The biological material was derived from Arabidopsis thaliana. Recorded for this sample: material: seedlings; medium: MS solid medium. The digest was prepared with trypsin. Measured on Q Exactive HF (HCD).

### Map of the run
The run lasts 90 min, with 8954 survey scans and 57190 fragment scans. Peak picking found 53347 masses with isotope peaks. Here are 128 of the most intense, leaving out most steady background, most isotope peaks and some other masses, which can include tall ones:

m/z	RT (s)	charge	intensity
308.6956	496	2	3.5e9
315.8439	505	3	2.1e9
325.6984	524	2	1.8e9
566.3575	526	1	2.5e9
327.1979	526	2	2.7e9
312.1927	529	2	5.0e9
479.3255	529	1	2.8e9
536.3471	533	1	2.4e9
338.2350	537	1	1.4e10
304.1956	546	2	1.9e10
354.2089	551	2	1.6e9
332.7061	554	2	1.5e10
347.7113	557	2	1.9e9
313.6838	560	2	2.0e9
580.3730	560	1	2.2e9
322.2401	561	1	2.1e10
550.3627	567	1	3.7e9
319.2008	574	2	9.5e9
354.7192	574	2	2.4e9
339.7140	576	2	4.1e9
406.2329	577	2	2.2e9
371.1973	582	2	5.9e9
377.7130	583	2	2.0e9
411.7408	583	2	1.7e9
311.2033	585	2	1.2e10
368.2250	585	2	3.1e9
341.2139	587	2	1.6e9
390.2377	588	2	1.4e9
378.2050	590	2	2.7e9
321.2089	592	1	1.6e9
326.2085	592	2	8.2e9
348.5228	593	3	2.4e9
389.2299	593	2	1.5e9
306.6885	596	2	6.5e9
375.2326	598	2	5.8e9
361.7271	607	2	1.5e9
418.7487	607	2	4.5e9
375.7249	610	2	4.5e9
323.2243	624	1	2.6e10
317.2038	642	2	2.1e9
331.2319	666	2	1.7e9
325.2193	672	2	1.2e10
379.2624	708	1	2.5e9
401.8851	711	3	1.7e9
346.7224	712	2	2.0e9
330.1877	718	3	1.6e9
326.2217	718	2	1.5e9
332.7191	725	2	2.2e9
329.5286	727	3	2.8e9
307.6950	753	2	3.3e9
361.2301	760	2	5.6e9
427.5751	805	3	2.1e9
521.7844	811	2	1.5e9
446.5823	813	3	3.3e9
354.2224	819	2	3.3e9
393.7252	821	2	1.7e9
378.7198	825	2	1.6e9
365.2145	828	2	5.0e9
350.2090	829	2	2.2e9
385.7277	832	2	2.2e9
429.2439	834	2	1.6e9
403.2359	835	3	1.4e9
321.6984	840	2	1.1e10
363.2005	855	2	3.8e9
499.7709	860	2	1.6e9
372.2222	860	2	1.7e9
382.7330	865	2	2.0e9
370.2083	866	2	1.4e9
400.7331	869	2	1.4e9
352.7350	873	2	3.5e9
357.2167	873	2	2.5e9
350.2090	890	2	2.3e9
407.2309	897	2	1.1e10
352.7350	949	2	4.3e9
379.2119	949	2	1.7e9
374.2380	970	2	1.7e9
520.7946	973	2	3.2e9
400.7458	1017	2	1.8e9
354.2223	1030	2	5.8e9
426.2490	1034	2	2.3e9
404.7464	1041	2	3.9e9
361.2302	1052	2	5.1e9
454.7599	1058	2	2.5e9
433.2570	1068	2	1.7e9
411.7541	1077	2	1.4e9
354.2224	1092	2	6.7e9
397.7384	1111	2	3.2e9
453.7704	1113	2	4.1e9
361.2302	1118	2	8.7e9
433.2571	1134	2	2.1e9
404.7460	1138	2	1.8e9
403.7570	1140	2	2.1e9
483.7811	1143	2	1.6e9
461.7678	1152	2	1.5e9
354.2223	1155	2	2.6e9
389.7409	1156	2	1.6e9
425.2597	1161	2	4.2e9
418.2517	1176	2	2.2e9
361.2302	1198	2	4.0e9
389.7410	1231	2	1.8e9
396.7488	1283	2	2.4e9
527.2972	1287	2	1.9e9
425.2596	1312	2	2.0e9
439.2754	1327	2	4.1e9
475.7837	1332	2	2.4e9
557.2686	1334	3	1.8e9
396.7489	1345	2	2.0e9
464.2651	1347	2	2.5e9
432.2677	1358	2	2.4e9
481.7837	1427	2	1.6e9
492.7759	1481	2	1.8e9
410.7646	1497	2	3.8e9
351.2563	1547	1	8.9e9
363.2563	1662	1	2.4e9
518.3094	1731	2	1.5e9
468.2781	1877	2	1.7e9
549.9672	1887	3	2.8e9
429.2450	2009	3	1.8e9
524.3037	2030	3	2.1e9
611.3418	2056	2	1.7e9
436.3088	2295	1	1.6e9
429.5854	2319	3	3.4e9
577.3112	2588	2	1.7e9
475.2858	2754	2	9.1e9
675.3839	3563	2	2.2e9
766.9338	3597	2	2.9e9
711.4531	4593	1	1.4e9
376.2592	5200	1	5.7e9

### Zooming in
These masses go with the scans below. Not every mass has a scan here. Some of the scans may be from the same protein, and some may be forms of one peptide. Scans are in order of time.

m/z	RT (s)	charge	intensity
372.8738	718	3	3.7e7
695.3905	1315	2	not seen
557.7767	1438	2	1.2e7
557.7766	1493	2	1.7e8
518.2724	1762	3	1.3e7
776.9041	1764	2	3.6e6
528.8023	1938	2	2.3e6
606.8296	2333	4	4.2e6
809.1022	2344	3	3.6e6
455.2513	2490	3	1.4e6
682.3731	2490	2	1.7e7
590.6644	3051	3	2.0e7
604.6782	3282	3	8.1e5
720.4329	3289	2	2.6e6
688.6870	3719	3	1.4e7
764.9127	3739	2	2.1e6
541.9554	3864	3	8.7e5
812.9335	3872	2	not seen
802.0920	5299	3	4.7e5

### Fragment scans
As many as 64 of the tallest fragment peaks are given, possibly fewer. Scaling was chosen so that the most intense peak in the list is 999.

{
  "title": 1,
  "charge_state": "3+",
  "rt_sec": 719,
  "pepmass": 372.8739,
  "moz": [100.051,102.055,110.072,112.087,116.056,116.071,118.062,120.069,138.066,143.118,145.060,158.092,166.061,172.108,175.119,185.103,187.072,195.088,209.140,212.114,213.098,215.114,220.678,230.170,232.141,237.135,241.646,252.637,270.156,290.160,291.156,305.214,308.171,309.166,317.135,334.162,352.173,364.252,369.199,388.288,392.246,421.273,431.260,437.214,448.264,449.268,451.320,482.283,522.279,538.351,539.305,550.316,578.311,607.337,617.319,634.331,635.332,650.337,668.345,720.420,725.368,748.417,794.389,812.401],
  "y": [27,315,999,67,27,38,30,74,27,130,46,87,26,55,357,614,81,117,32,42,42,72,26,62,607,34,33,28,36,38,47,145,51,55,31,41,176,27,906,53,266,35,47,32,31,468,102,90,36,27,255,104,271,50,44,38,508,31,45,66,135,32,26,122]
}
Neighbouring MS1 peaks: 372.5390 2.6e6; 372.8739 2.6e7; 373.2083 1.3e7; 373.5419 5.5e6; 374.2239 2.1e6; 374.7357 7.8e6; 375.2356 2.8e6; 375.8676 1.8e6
Assignment: [TMTpro]-SGEGIHGR
Confidence: secure, 99%
Close rivals: none in contention
Protein: E3 ubiquitin-protein ligase UPL1 (UPL1, Q8GY23)
Ion assignments:
ion	m/z
y1	175.119
y2	232.141
y3	369.199
y3++	185.103
y4	482.283
y4++	241.646
y5	539.305
y5++	270.156
y6	668.345
y7	725.368
b1	392.246
b2	449.268
b3	578.311
b4	635.332
b5	748.417
y1-NH3	158.092
y2-NH3	215.114
y3-NH3	352.173
y5-NH3	522.279
y6-H2O	650.337
b2-H2O	431.260
b4-H2O	617.319
a1	364.252
a2	421.273
a3	550.316
a4	607.337
a5	720.420
int(GE)	187.072
int(HG)	195.088
int(GIH)	308.171
int(EGIH)	437.214
imm E	102.055
imm H	110.072
imm R-NH3	112.087
tag ion	305.214

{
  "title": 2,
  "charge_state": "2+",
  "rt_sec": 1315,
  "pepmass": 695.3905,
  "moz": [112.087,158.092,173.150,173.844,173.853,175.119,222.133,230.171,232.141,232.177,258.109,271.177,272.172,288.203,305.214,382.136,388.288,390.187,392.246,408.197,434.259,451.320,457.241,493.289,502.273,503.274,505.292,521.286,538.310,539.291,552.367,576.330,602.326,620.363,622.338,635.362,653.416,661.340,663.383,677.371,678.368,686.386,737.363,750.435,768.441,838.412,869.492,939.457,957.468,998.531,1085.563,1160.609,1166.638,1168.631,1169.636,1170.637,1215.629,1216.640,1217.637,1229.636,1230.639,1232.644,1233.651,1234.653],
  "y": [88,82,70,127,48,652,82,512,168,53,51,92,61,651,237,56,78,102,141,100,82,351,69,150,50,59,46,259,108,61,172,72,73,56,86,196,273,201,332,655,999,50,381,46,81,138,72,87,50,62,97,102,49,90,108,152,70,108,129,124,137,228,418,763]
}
Assignment: [TMTpro]-SETDTTK[TMTpro]
Confidence: secure, 99%
Close rivals: none in contention
Protein: Delta(12)-fatty-acid desaturase (FAD2, P46313)
Ion assignments:
ion	m/z
y1	451.320
y2	552.367
y3	653.416
y4	768.441
y5	869.492
y6	998.531
b1	392.246
b2	521.286
b3	622.338
b4	737.363
b5	838.412
b6	939.457
y4-H2O	750.435
b2-H2O	503.274
a2	493.289
parent-H2O++	686.386
tag ion	305.214

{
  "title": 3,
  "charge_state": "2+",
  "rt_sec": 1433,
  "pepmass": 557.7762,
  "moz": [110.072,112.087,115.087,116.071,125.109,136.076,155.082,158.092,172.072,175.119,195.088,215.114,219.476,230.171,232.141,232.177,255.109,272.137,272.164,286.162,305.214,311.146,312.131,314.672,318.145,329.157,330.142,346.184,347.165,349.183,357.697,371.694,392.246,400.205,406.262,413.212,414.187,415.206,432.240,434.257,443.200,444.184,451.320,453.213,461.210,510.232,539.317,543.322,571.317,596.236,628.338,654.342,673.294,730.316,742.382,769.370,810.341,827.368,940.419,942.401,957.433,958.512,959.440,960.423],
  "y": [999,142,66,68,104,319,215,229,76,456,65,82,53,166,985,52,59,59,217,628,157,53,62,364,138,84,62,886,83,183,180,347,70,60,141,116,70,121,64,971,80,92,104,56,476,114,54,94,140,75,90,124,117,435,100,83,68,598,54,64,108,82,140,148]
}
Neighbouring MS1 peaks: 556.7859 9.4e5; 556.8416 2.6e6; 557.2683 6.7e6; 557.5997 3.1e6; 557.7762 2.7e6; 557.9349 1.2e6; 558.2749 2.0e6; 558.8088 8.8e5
Assignment: [TMTpro]-SFDDGNR
Confidence: probable, 95%
Close rivals: none in contention
Protein: Large ribosomal subunit protein eL27x (RPL27C, P51419)
Ion assignments:
ion	m/z
y1	175.119
y3	346.184
y4	461.210
b1	392.246
b2	539.317
b3	654.342
b4	769.370
y1-NH3	158.092
y2-NH3	272.137
y3-NH3	329.157
y4-H2O	443.200
y4-NH3	444.184
imm R-NH3	112.087
tag ion	305.214
Further peaks fit a co-eluting peptide: [TMTpro]-EHGNTPGYYDGR/3 at m/z 557.27, with y2 232.141, y3 347.165, y4 510.232, b2 571.317, b3 628.338, y5 673.294, y6 730.316, b4 742.382, y7 827.368

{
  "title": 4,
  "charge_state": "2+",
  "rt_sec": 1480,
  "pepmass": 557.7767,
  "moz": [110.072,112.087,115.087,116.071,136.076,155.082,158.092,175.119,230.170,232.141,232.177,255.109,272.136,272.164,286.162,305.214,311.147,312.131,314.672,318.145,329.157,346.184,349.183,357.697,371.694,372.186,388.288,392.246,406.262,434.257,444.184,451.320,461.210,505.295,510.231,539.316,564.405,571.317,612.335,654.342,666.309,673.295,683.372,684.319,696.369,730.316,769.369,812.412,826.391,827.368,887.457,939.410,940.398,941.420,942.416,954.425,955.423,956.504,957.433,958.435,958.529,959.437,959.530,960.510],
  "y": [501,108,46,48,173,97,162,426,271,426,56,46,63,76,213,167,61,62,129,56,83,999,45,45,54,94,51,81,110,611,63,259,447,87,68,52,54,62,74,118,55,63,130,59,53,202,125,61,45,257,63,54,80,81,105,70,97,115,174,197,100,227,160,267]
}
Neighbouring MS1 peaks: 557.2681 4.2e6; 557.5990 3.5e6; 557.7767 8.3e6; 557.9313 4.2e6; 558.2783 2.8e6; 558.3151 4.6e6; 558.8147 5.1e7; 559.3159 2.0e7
Same precursor as scan 3. The peaks in common include that scan's b1, b2, b3, b4, y1, y3 and y4.
Assignment: [TMTpro]-SFDDGNR
Confidence: secure, 99%
Close rivals: none in contention
Protein: Large ribosomal subunit protein eL27x (RPL27C, P51419)
Ion assignments:
ion	m/z
y1	175.119
y3	346.184
y4	461.210
b1	392.246
b2	539.316
b3	654.342
b4	769.369
b5	826.391
y1-NH3	158.092
y2-NH3	272.136
y3-NH3	329.157
y4-NH3	444.184
imm R-NH3	112.087
tag ion	305.214

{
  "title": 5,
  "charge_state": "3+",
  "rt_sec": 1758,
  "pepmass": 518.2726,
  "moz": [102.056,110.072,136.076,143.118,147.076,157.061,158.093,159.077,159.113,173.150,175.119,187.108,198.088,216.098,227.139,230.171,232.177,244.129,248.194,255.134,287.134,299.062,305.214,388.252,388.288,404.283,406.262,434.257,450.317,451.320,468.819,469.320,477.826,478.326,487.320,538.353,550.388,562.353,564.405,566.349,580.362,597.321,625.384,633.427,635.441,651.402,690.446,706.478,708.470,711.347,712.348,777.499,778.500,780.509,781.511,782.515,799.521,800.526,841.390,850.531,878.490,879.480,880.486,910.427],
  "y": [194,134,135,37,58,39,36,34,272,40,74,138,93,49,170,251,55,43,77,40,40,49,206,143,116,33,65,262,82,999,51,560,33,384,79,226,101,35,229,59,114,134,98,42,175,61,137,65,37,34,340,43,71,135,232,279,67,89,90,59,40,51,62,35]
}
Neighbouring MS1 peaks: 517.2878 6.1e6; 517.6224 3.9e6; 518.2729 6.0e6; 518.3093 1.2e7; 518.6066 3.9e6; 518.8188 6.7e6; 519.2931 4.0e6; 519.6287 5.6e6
Assignment: [TMTpro]-EYDESSSK[TMTpro]
Confidence: probable, 95%
Close rivals: none in contention
Protein: Glucosidase 2 subunit beta (PSL4, Q9FM96)
Ion assignments:
ion	m/z
y1	451.320
y2	538.353
y3	625.384
b1	434.257
b2	597.321
b3	712.348
b4	841.390
a1	406.262
imm E	102.056
imm Y	136.076
tag ion	305.214

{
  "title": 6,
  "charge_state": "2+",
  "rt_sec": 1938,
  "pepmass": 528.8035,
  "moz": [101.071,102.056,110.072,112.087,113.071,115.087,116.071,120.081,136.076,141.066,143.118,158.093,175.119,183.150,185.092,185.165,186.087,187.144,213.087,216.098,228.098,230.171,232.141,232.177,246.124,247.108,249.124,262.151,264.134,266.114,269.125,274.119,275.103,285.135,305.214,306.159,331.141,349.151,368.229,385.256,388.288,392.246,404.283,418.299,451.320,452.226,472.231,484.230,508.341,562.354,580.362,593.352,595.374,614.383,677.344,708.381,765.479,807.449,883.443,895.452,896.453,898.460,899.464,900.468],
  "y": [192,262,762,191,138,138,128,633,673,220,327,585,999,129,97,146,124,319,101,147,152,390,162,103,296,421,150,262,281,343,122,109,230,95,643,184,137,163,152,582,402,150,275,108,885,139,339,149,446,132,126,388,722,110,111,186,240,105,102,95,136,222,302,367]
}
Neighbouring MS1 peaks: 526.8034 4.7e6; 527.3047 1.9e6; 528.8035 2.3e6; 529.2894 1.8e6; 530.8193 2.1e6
Assignment: no reliable match

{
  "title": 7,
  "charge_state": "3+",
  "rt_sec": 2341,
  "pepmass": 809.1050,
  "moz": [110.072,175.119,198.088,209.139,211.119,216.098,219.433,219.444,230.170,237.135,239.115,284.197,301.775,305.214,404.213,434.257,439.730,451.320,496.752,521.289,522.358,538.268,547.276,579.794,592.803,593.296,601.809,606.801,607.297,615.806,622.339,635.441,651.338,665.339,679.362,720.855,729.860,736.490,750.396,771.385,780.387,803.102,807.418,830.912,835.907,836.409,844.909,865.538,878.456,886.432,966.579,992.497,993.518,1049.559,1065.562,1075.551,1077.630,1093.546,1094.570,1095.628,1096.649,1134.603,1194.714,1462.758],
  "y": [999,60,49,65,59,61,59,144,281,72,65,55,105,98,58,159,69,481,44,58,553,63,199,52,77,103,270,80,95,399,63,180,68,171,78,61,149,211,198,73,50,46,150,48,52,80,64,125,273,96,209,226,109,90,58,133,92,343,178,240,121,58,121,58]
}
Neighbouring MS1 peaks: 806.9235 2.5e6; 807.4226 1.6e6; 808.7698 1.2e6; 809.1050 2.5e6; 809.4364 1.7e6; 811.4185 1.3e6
Assignment: [TMTpro]-ESTGAGANTHVETETLAK[TMTpro] as its M+1 isotope
Confidence: secure, 99%
Close rivals: none in contention
Protein: Vacuolar protein sorting-associated protein 26B (VPS26B, Q9T091) (or a close relative)
Ion assignments:
ion	m/z
y1	451.320
y2	522.358
y3	635.441
y4	736.490
y5	865.538
y6	966.579
y7	1095.628
b1	434.257
b2	521.289
b3	622.339
b4	679.362
b5	750.396
b6	807.418
b7	878.456
b8	992.497
b9	1093.546
b10++	615.806
b11++	665.339
b12++	729.860
b13++	780.387
b14++	844.909
b10-H2O++	606.801
b10-NH3++	607.297
b12-H2O++	720.855
b13-H2O++	771.385
b14-H2O++	835.907
b15-H2O++	886.432
int(NT-H2O)	198.088
int(HV-CO)	209.139
int(TH-CO)	211.119
int(NT)	216.098
int(HV)	237.135
int(TH)	239.115
imm H	110.072
tag ion	305.214
b14-H2O++ isotope	836.409

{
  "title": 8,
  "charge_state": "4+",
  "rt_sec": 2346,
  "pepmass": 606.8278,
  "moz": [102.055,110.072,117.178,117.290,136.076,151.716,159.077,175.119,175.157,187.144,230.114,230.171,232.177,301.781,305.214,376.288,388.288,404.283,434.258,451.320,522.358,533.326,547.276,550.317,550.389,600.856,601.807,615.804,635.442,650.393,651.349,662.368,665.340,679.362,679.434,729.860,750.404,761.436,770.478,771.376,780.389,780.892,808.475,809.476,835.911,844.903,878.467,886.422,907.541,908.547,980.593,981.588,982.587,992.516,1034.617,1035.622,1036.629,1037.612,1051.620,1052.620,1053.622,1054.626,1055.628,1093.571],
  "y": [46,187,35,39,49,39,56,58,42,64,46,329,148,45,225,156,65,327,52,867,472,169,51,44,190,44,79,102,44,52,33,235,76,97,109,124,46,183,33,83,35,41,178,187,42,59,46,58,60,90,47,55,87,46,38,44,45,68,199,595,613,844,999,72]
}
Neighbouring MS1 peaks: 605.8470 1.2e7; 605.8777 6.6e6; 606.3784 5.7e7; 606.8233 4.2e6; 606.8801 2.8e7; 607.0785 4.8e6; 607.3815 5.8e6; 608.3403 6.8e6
Assignment: [TMTpro]-ESTGAGANTHVETETLAK[TMTpro]
Confidence: secure, 99%
Close rivals: none in contention
Protein: Vacuolar protein sorting-associated protein 26B (VPS26B, Q9T091) (or a close relative)
Ion assignments:
ion	m/z
y1	451.320
y2	522.358
y3	635.442
b1	434.258
b4	679.362
b5	750.404
b7	878.467
b8	992.516
b10++	615.804
b11++	665.340
b12++	729.860
b13++	780.389
b14++	844.903
b13-H2O++	771.376
b14-H2O++	835.911
b15-H2O++	886.422
int(TGA)	230.114
imm E	102.055
imm H	110.072
tag ion	305.214
b13++ isotope	780.892

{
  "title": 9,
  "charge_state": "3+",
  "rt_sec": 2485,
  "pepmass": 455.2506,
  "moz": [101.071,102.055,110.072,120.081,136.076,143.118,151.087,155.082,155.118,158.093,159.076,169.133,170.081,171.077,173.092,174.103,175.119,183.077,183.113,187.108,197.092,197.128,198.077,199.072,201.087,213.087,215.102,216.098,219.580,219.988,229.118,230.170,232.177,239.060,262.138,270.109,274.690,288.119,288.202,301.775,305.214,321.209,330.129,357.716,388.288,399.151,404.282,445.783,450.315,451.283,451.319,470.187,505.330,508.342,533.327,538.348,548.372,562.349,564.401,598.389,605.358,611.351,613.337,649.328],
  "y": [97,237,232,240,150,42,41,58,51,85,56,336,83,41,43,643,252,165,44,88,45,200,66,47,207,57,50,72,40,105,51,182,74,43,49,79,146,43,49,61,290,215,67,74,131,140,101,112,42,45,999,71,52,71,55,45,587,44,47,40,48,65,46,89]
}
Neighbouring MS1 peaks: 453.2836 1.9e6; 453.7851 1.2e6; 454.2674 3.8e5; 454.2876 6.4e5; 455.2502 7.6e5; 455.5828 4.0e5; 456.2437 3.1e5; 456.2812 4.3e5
Assignment: [Acetyl]-SAESASQIPK[TMTpro]
Confidence: probable, 90%
Close rivals: none in contention
Protein: PITH domain-containing protein At3g04780 (At3g04780, Q9SQZ9)
Ion assignments:
ion	m/z
y1	451.319
y2	548.372
y2++	274.690
b2	201.087
b3	330.129
b2-H2O	183.077
b4-H2O	399.151
b5-H2O	470.187
a1	102.055
a2	173.092
int(AES-H2O)	270.109
int(AES)	288.119
imm Q	101.071
tag ion	305.214

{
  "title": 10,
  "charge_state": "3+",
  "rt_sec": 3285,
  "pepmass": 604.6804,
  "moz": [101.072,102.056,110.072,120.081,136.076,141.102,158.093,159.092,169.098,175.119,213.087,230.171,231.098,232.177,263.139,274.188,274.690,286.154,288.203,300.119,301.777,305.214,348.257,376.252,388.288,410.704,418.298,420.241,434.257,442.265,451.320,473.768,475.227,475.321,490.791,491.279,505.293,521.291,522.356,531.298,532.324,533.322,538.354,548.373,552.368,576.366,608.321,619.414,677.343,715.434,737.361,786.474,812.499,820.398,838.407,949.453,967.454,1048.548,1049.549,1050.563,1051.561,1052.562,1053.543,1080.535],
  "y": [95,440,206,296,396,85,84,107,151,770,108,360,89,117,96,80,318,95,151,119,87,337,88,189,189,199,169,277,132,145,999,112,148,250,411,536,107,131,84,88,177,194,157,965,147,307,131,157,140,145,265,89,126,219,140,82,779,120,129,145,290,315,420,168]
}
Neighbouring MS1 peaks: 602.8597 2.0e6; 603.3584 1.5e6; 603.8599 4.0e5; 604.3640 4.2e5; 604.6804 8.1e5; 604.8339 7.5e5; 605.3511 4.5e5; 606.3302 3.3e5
Assignment: [TMTpro]-SESETEILAPK[TMTpro]
Confidence: secure, 99%
Close rivals: none in contention
Protein: E3 ubiquitin-protein ligase UPL1 (UPL1, Q8GY23)
Ion assignments:
ion	m/z
y1	451.320
y2	548.373
y2++	274.690
y3	619.414
b2	521.291
b3	608.321
b4	737.361
b5	838.407
b6	967.454
b7	1080.535
b5-H2O	820.398
b6-H2O	949.453
imm E	102.056
tag ion	305.214

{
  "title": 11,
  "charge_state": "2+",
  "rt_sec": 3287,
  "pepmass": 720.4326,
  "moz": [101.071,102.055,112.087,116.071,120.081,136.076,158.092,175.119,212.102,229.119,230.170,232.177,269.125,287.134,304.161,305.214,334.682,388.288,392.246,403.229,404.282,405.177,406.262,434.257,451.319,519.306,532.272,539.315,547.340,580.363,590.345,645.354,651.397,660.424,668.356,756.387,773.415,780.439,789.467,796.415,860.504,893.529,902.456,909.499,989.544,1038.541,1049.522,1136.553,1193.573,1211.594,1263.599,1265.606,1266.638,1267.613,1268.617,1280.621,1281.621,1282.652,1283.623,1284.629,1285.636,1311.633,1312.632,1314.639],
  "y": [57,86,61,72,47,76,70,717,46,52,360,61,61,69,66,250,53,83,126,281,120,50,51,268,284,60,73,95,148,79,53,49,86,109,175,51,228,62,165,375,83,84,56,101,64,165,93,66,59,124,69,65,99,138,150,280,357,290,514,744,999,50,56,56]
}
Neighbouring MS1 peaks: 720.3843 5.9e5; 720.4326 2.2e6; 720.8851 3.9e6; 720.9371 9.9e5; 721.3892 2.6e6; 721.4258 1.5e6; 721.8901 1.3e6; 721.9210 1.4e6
Assignment: [TMTpro]-EILEAEK[TMTpro]
Confidence: probable, 90%
Close rivals: none in contention
Protein: AAA+ ATPase domain-containing protein (At5g53540, A0A654GAV3)
Ion assignments:
ion	m/z
y1	451.319
y2	580.363
y3	651.397
y4	780.439
y5	893.529
b1	434.257
b2	547.340
b3	660.424
b4	789.467
b5	860.504
b6	989.544
a1	406.262
imm E	102.055
tag ion	305.214
Further peaks fit a co-eluting peptide: [TMTpro]-SFEQIEVER/2 at m/z 720.89, with y1 175.119, y2 304.161, y3 403.229, y4 532.272, b2 539.315, y5 645.354, b3 668.356, y6 773.415, b4 796.415, y7 902.456, b5 909.499, b6 1038.541, y8 1049.522

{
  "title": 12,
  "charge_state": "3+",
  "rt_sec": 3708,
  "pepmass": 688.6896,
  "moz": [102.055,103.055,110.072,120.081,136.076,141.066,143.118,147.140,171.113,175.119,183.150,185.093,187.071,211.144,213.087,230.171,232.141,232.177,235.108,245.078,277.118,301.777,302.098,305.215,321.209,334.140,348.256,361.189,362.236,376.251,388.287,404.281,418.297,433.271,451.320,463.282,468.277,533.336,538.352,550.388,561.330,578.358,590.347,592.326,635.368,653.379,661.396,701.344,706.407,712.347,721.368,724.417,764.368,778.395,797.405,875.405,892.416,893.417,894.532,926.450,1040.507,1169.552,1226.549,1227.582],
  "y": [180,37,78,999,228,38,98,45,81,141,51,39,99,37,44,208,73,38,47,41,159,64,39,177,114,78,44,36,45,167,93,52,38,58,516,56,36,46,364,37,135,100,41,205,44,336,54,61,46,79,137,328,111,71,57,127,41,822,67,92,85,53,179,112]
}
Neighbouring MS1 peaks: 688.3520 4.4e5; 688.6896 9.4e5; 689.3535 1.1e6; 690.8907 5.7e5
Assignment: [TMTpro]-ASEEGDFEGLADSK[TMTpro] as its M+1 isotope
Confidence: secure, 99%
Close rivals: none in contention
Protein: Proline-rich receptor-like protein kinase PERK1 (PERK1, Q9LV48)
Ion assignments:
ion	m/z
y1	451.320
y2	538.352
y3	653.379
y4	724.417
b1	376.251
b2	463.282
b3	592.326
b4	721.368
b5	778.395
b6	893.417
b9	1226.549
y3-H2O	635.368
y4-H2O	706.407
b6-H2O	875.405
a1	348.256
int(GL-CO)	143.118
int(GL)	171.113
int(EG)	187.071
int(FE)	277.118
int(EGD)	302.098
int(FEG)	334.140
imm E	102.055
imm F	120.081
tag ion	305.215

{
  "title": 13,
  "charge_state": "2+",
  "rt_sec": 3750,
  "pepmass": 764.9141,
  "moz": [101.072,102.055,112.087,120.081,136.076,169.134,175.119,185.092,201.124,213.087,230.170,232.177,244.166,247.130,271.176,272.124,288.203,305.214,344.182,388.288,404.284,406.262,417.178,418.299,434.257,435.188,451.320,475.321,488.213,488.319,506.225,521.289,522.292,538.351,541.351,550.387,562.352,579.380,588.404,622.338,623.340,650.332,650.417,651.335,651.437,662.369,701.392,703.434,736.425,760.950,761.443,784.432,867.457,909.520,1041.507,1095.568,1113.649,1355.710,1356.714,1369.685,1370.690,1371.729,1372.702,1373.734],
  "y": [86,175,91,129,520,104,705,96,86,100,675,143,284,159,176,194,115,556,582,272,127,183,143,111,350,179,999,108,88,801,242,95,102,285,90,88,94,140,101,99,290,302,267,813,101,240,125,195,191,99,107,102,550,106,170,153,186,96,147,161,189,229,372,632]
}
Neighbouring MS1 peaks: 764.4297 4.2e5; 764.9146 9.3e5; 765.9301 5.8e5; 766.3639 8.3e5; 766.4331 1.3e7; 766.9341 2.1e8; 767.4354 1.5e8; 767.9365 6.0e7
Assignment: [TMTpro]-EIDTYDTVLR
Confidence: secure, 99%
Close rivals: none in contention
Protein: Sialyltransferase-like protein 2 (SIA2, Q8RY00)
Ion assignments:
ion	m/z
y1	175.119
y2	288.203
y4	488.319
y7	867.457
y9	1095.568
b1	434.257
b3	662.369
b6	1041.507
y2-NH3	271.176
a1	406.262
imm E	102.055
imm R-NH3	112.087
imm Y	136.076
tag ion	305.214

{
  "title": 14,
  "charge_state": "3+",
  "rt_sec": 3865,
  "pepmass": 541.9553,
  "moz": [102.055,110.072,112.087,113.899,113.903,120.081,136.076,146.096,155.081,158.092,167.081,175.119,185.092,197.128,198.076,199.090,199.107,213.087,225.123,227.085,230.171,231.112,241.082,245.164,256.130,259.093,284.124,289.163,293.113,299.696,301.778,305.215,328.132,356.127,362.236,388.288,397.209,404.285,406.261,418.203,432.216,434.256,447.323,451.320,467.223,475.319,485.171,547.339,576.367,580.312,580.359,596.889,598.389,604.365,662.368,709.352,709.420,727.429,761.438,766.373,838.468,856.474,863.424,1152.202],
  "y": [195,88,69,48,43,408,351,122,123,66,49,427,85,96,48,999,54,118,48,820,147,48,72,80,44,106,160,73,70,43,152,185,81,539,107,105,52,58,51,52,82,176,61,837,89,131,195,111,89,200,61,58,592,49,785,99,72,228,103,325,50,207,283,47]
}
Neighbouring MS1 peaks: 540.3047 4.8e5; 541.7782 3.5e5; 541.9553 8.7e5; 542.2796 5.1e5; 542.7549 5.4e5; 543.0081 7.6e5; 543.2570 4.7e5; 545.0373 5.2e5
Assignment: [TMTpro]-ELDVPGEIYER
Confidence: uncertain, 50%
Close rivals: [TMTpro]-EIDVPGEIYER, uncertain, 50%
These differ only by I and L, which have the same mass.
Protein: Vacuolar protein sorting-associated protein 26B (VPS26B, Q9T091) (or a close relative)
Ion assignments (top candidate):
ion	m/z
y1	175.119
y3	467.223
y4	580.312
y5	709.352
y6	766.373
y7	863.424
y7++	432.216
b1	434.256
b2	547.339
b3	662.368
b4	761.438
y1-NH3	158.092
a1	406.261
int(PGE)	284.124
int(PGEI)	397.209
imm E	102.055
imm R-NH3	112.087
imm Y	136.076
tag ion	305.215

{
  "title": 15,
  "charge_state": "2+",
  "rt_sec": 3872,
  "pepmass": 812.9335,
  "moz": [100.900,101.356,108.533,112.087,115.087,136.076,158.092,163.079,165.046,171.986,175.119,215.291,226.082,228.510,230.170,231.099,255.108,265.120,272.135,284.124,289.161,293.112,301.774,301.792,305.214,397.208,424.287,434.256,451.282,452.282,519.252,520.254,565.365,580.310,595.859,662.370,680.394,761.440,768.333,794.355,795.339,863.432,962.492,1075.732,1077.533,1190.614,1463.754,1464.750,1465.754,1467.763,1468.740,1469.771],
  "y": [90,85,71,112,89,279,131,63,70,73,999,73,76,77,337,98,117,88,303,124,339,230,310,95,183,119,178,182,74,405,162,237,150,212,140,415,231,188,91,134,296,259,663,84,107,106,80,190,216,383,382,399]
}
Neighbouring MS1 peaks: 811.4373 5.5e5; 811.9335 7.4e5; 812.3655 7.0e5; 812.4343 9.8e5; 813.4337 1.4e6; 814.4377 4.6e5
Assignment: [TMTpro]-ELDVPGEIYER as its M+1 isotope
Confidence: uncertain, 50%
Close rivals: [TMTpro]-EIDVPGEIYER as its M+1 isotope, uncertain, 50%
These differ only by I and L, which have the same mass.
Protein: Vacuolar protein sorting-associated protein 26B (VPS26B, Q9T091) (or a close relative)
Ion assignments (top candidate):
ion	m/z
y1	175.119
y4	580.310
y7	863.432
y8	962.492
y9	1077.533
y10	1190.614
b1	434.256
b3	662.370
b4	761.440
y1-NH3	158.092
int(PGE)	284.124
int(PGEI)	397.208
imm R-NH3	112.087
imm Y	136.076
tag ion	305.214

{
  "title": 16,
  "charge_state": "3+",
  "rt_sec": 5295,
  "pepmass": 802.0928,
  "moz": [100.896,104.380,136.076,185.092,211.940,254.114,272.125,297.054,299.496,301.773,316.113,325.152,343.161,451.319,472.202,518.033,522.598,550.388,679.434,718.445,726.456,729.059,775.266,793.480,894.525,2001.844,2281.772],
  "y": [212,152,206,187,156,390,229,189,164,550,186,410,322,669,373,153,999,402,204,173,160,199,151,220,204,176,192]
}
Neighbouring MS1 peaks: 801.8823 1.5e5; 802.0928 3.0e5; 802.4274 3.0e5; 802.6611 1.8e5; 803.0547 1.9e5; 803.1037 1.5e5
Assignment: [Acetyl]-AASAEIDAEIQQQLTNEVK[TMTpro]
Confidence: secure, 99%
Close rivals: none in contention
Protein: Small ribosomal subunit protein uS7z (RPS5A, Q9ZUT9)
Ion assignments:
ion	m/z
y1	451.319
y2	550.388
y3	679.434
y4	793.480
y5	894.525
b2	185.092
b3	272.125
b4	343.161
b5	472.202
b3-H2O	254.114
b4-H2O	325.152
int(DAE)	316.113

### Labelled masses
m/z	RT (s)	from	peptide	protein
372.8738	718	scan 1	[TMTpro]-SGEGIHGR	UPL1
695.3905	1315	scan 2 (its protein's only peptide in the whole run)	[TMTpro]-SETDTTK[TMTpro]	FAD2 (rests on one peptide)
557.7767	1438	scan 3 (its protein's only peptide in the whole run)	[TMTpro]-SFDDGNR	RPL27C (rests on one peptide)
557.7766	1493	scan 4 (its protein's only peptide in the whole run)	[TMTpro]-SFDDGNR	RPL27C (rests on one peptide)
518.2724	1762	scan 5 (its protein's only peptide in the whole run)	[TMTpro]-EYDESSSK[TMTpro]	PSL4 (rests on one peptide)
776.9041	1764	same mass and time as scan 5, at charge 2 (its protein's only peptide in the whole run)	[TMTpro]-EYDESSSK[TMTpro]	PSL4 (rests on one peptide)
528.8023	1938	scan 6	unlabelled	-
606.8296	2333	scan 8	[TMTpro]-ESTGAGANTHVETETLAK[TMTpro]	VPS26B (or a close relative)
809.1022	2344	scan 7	[TMTpro]-ESTGAGANTHVETETLAK[TMTpro] as its M+1 isotope	VPS26B (or a close relative)
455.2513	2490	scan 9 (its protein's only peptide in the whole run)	[Acetyl]-SAESASQIPK[TMTpro]	At3g04780 (rests on one peptide)
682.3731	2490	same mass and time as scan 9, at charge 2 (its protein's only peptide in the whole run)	[Acetyl]-SAESASQIPK[TMTpro]	At3g04780 (rests on one peptide)
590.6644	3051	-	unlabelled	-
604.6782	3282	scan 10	[TMTpro]-SESETEILAPK[TMTpro]	UPL1
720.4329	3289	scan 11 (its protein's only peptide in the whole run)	[TMTpro]-EILEAEK[TMTpro]	AAA+ ATPase domain-containing protein (A0A654GAV3) (rests on one peptide)
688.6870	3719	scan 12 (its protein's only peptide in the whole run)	[TMTpro]-ASEEGDFEGLADSK[TMTpro] as its M+1 isotope	PERK1 (rests on one peptide)
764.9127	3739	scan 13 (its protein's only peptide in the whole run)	[TMTpro]-EIDTYDTVLR	SIA2 (rests on one peptide)
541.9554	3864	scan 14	[TMTpro]-ELDVPGEIYER (I or L uncertain)	VPS26B (or a close relative)
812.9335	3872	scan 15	[TMTpro]-ELDVPGEIYER as its M+1 isotope (I or L uncertain)	VPS26B (or a close relative)
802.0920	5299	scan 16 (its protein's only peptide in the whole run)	[Acetyl]-AASAEIDAEIQQQLTNEVK[TMTpro]	RPS5A (rests on one peptide)

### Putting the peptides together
- Scans 1 and 10: 2 peptides of E3 ubiquitin-protein ligase UPL1 (UPL1, Q8GY23). These scans cover residues 945-952 and 1462-1472 of its 3681 residues.
- Scans 7, 8, 14 and 15: 2 peptides of Vacuolar protein sorting-associated protein 26B (VPS26B, Q9T091). These scans cover residues 93-103 and 215-232 of its 303 residues. Each could also come from a close relative.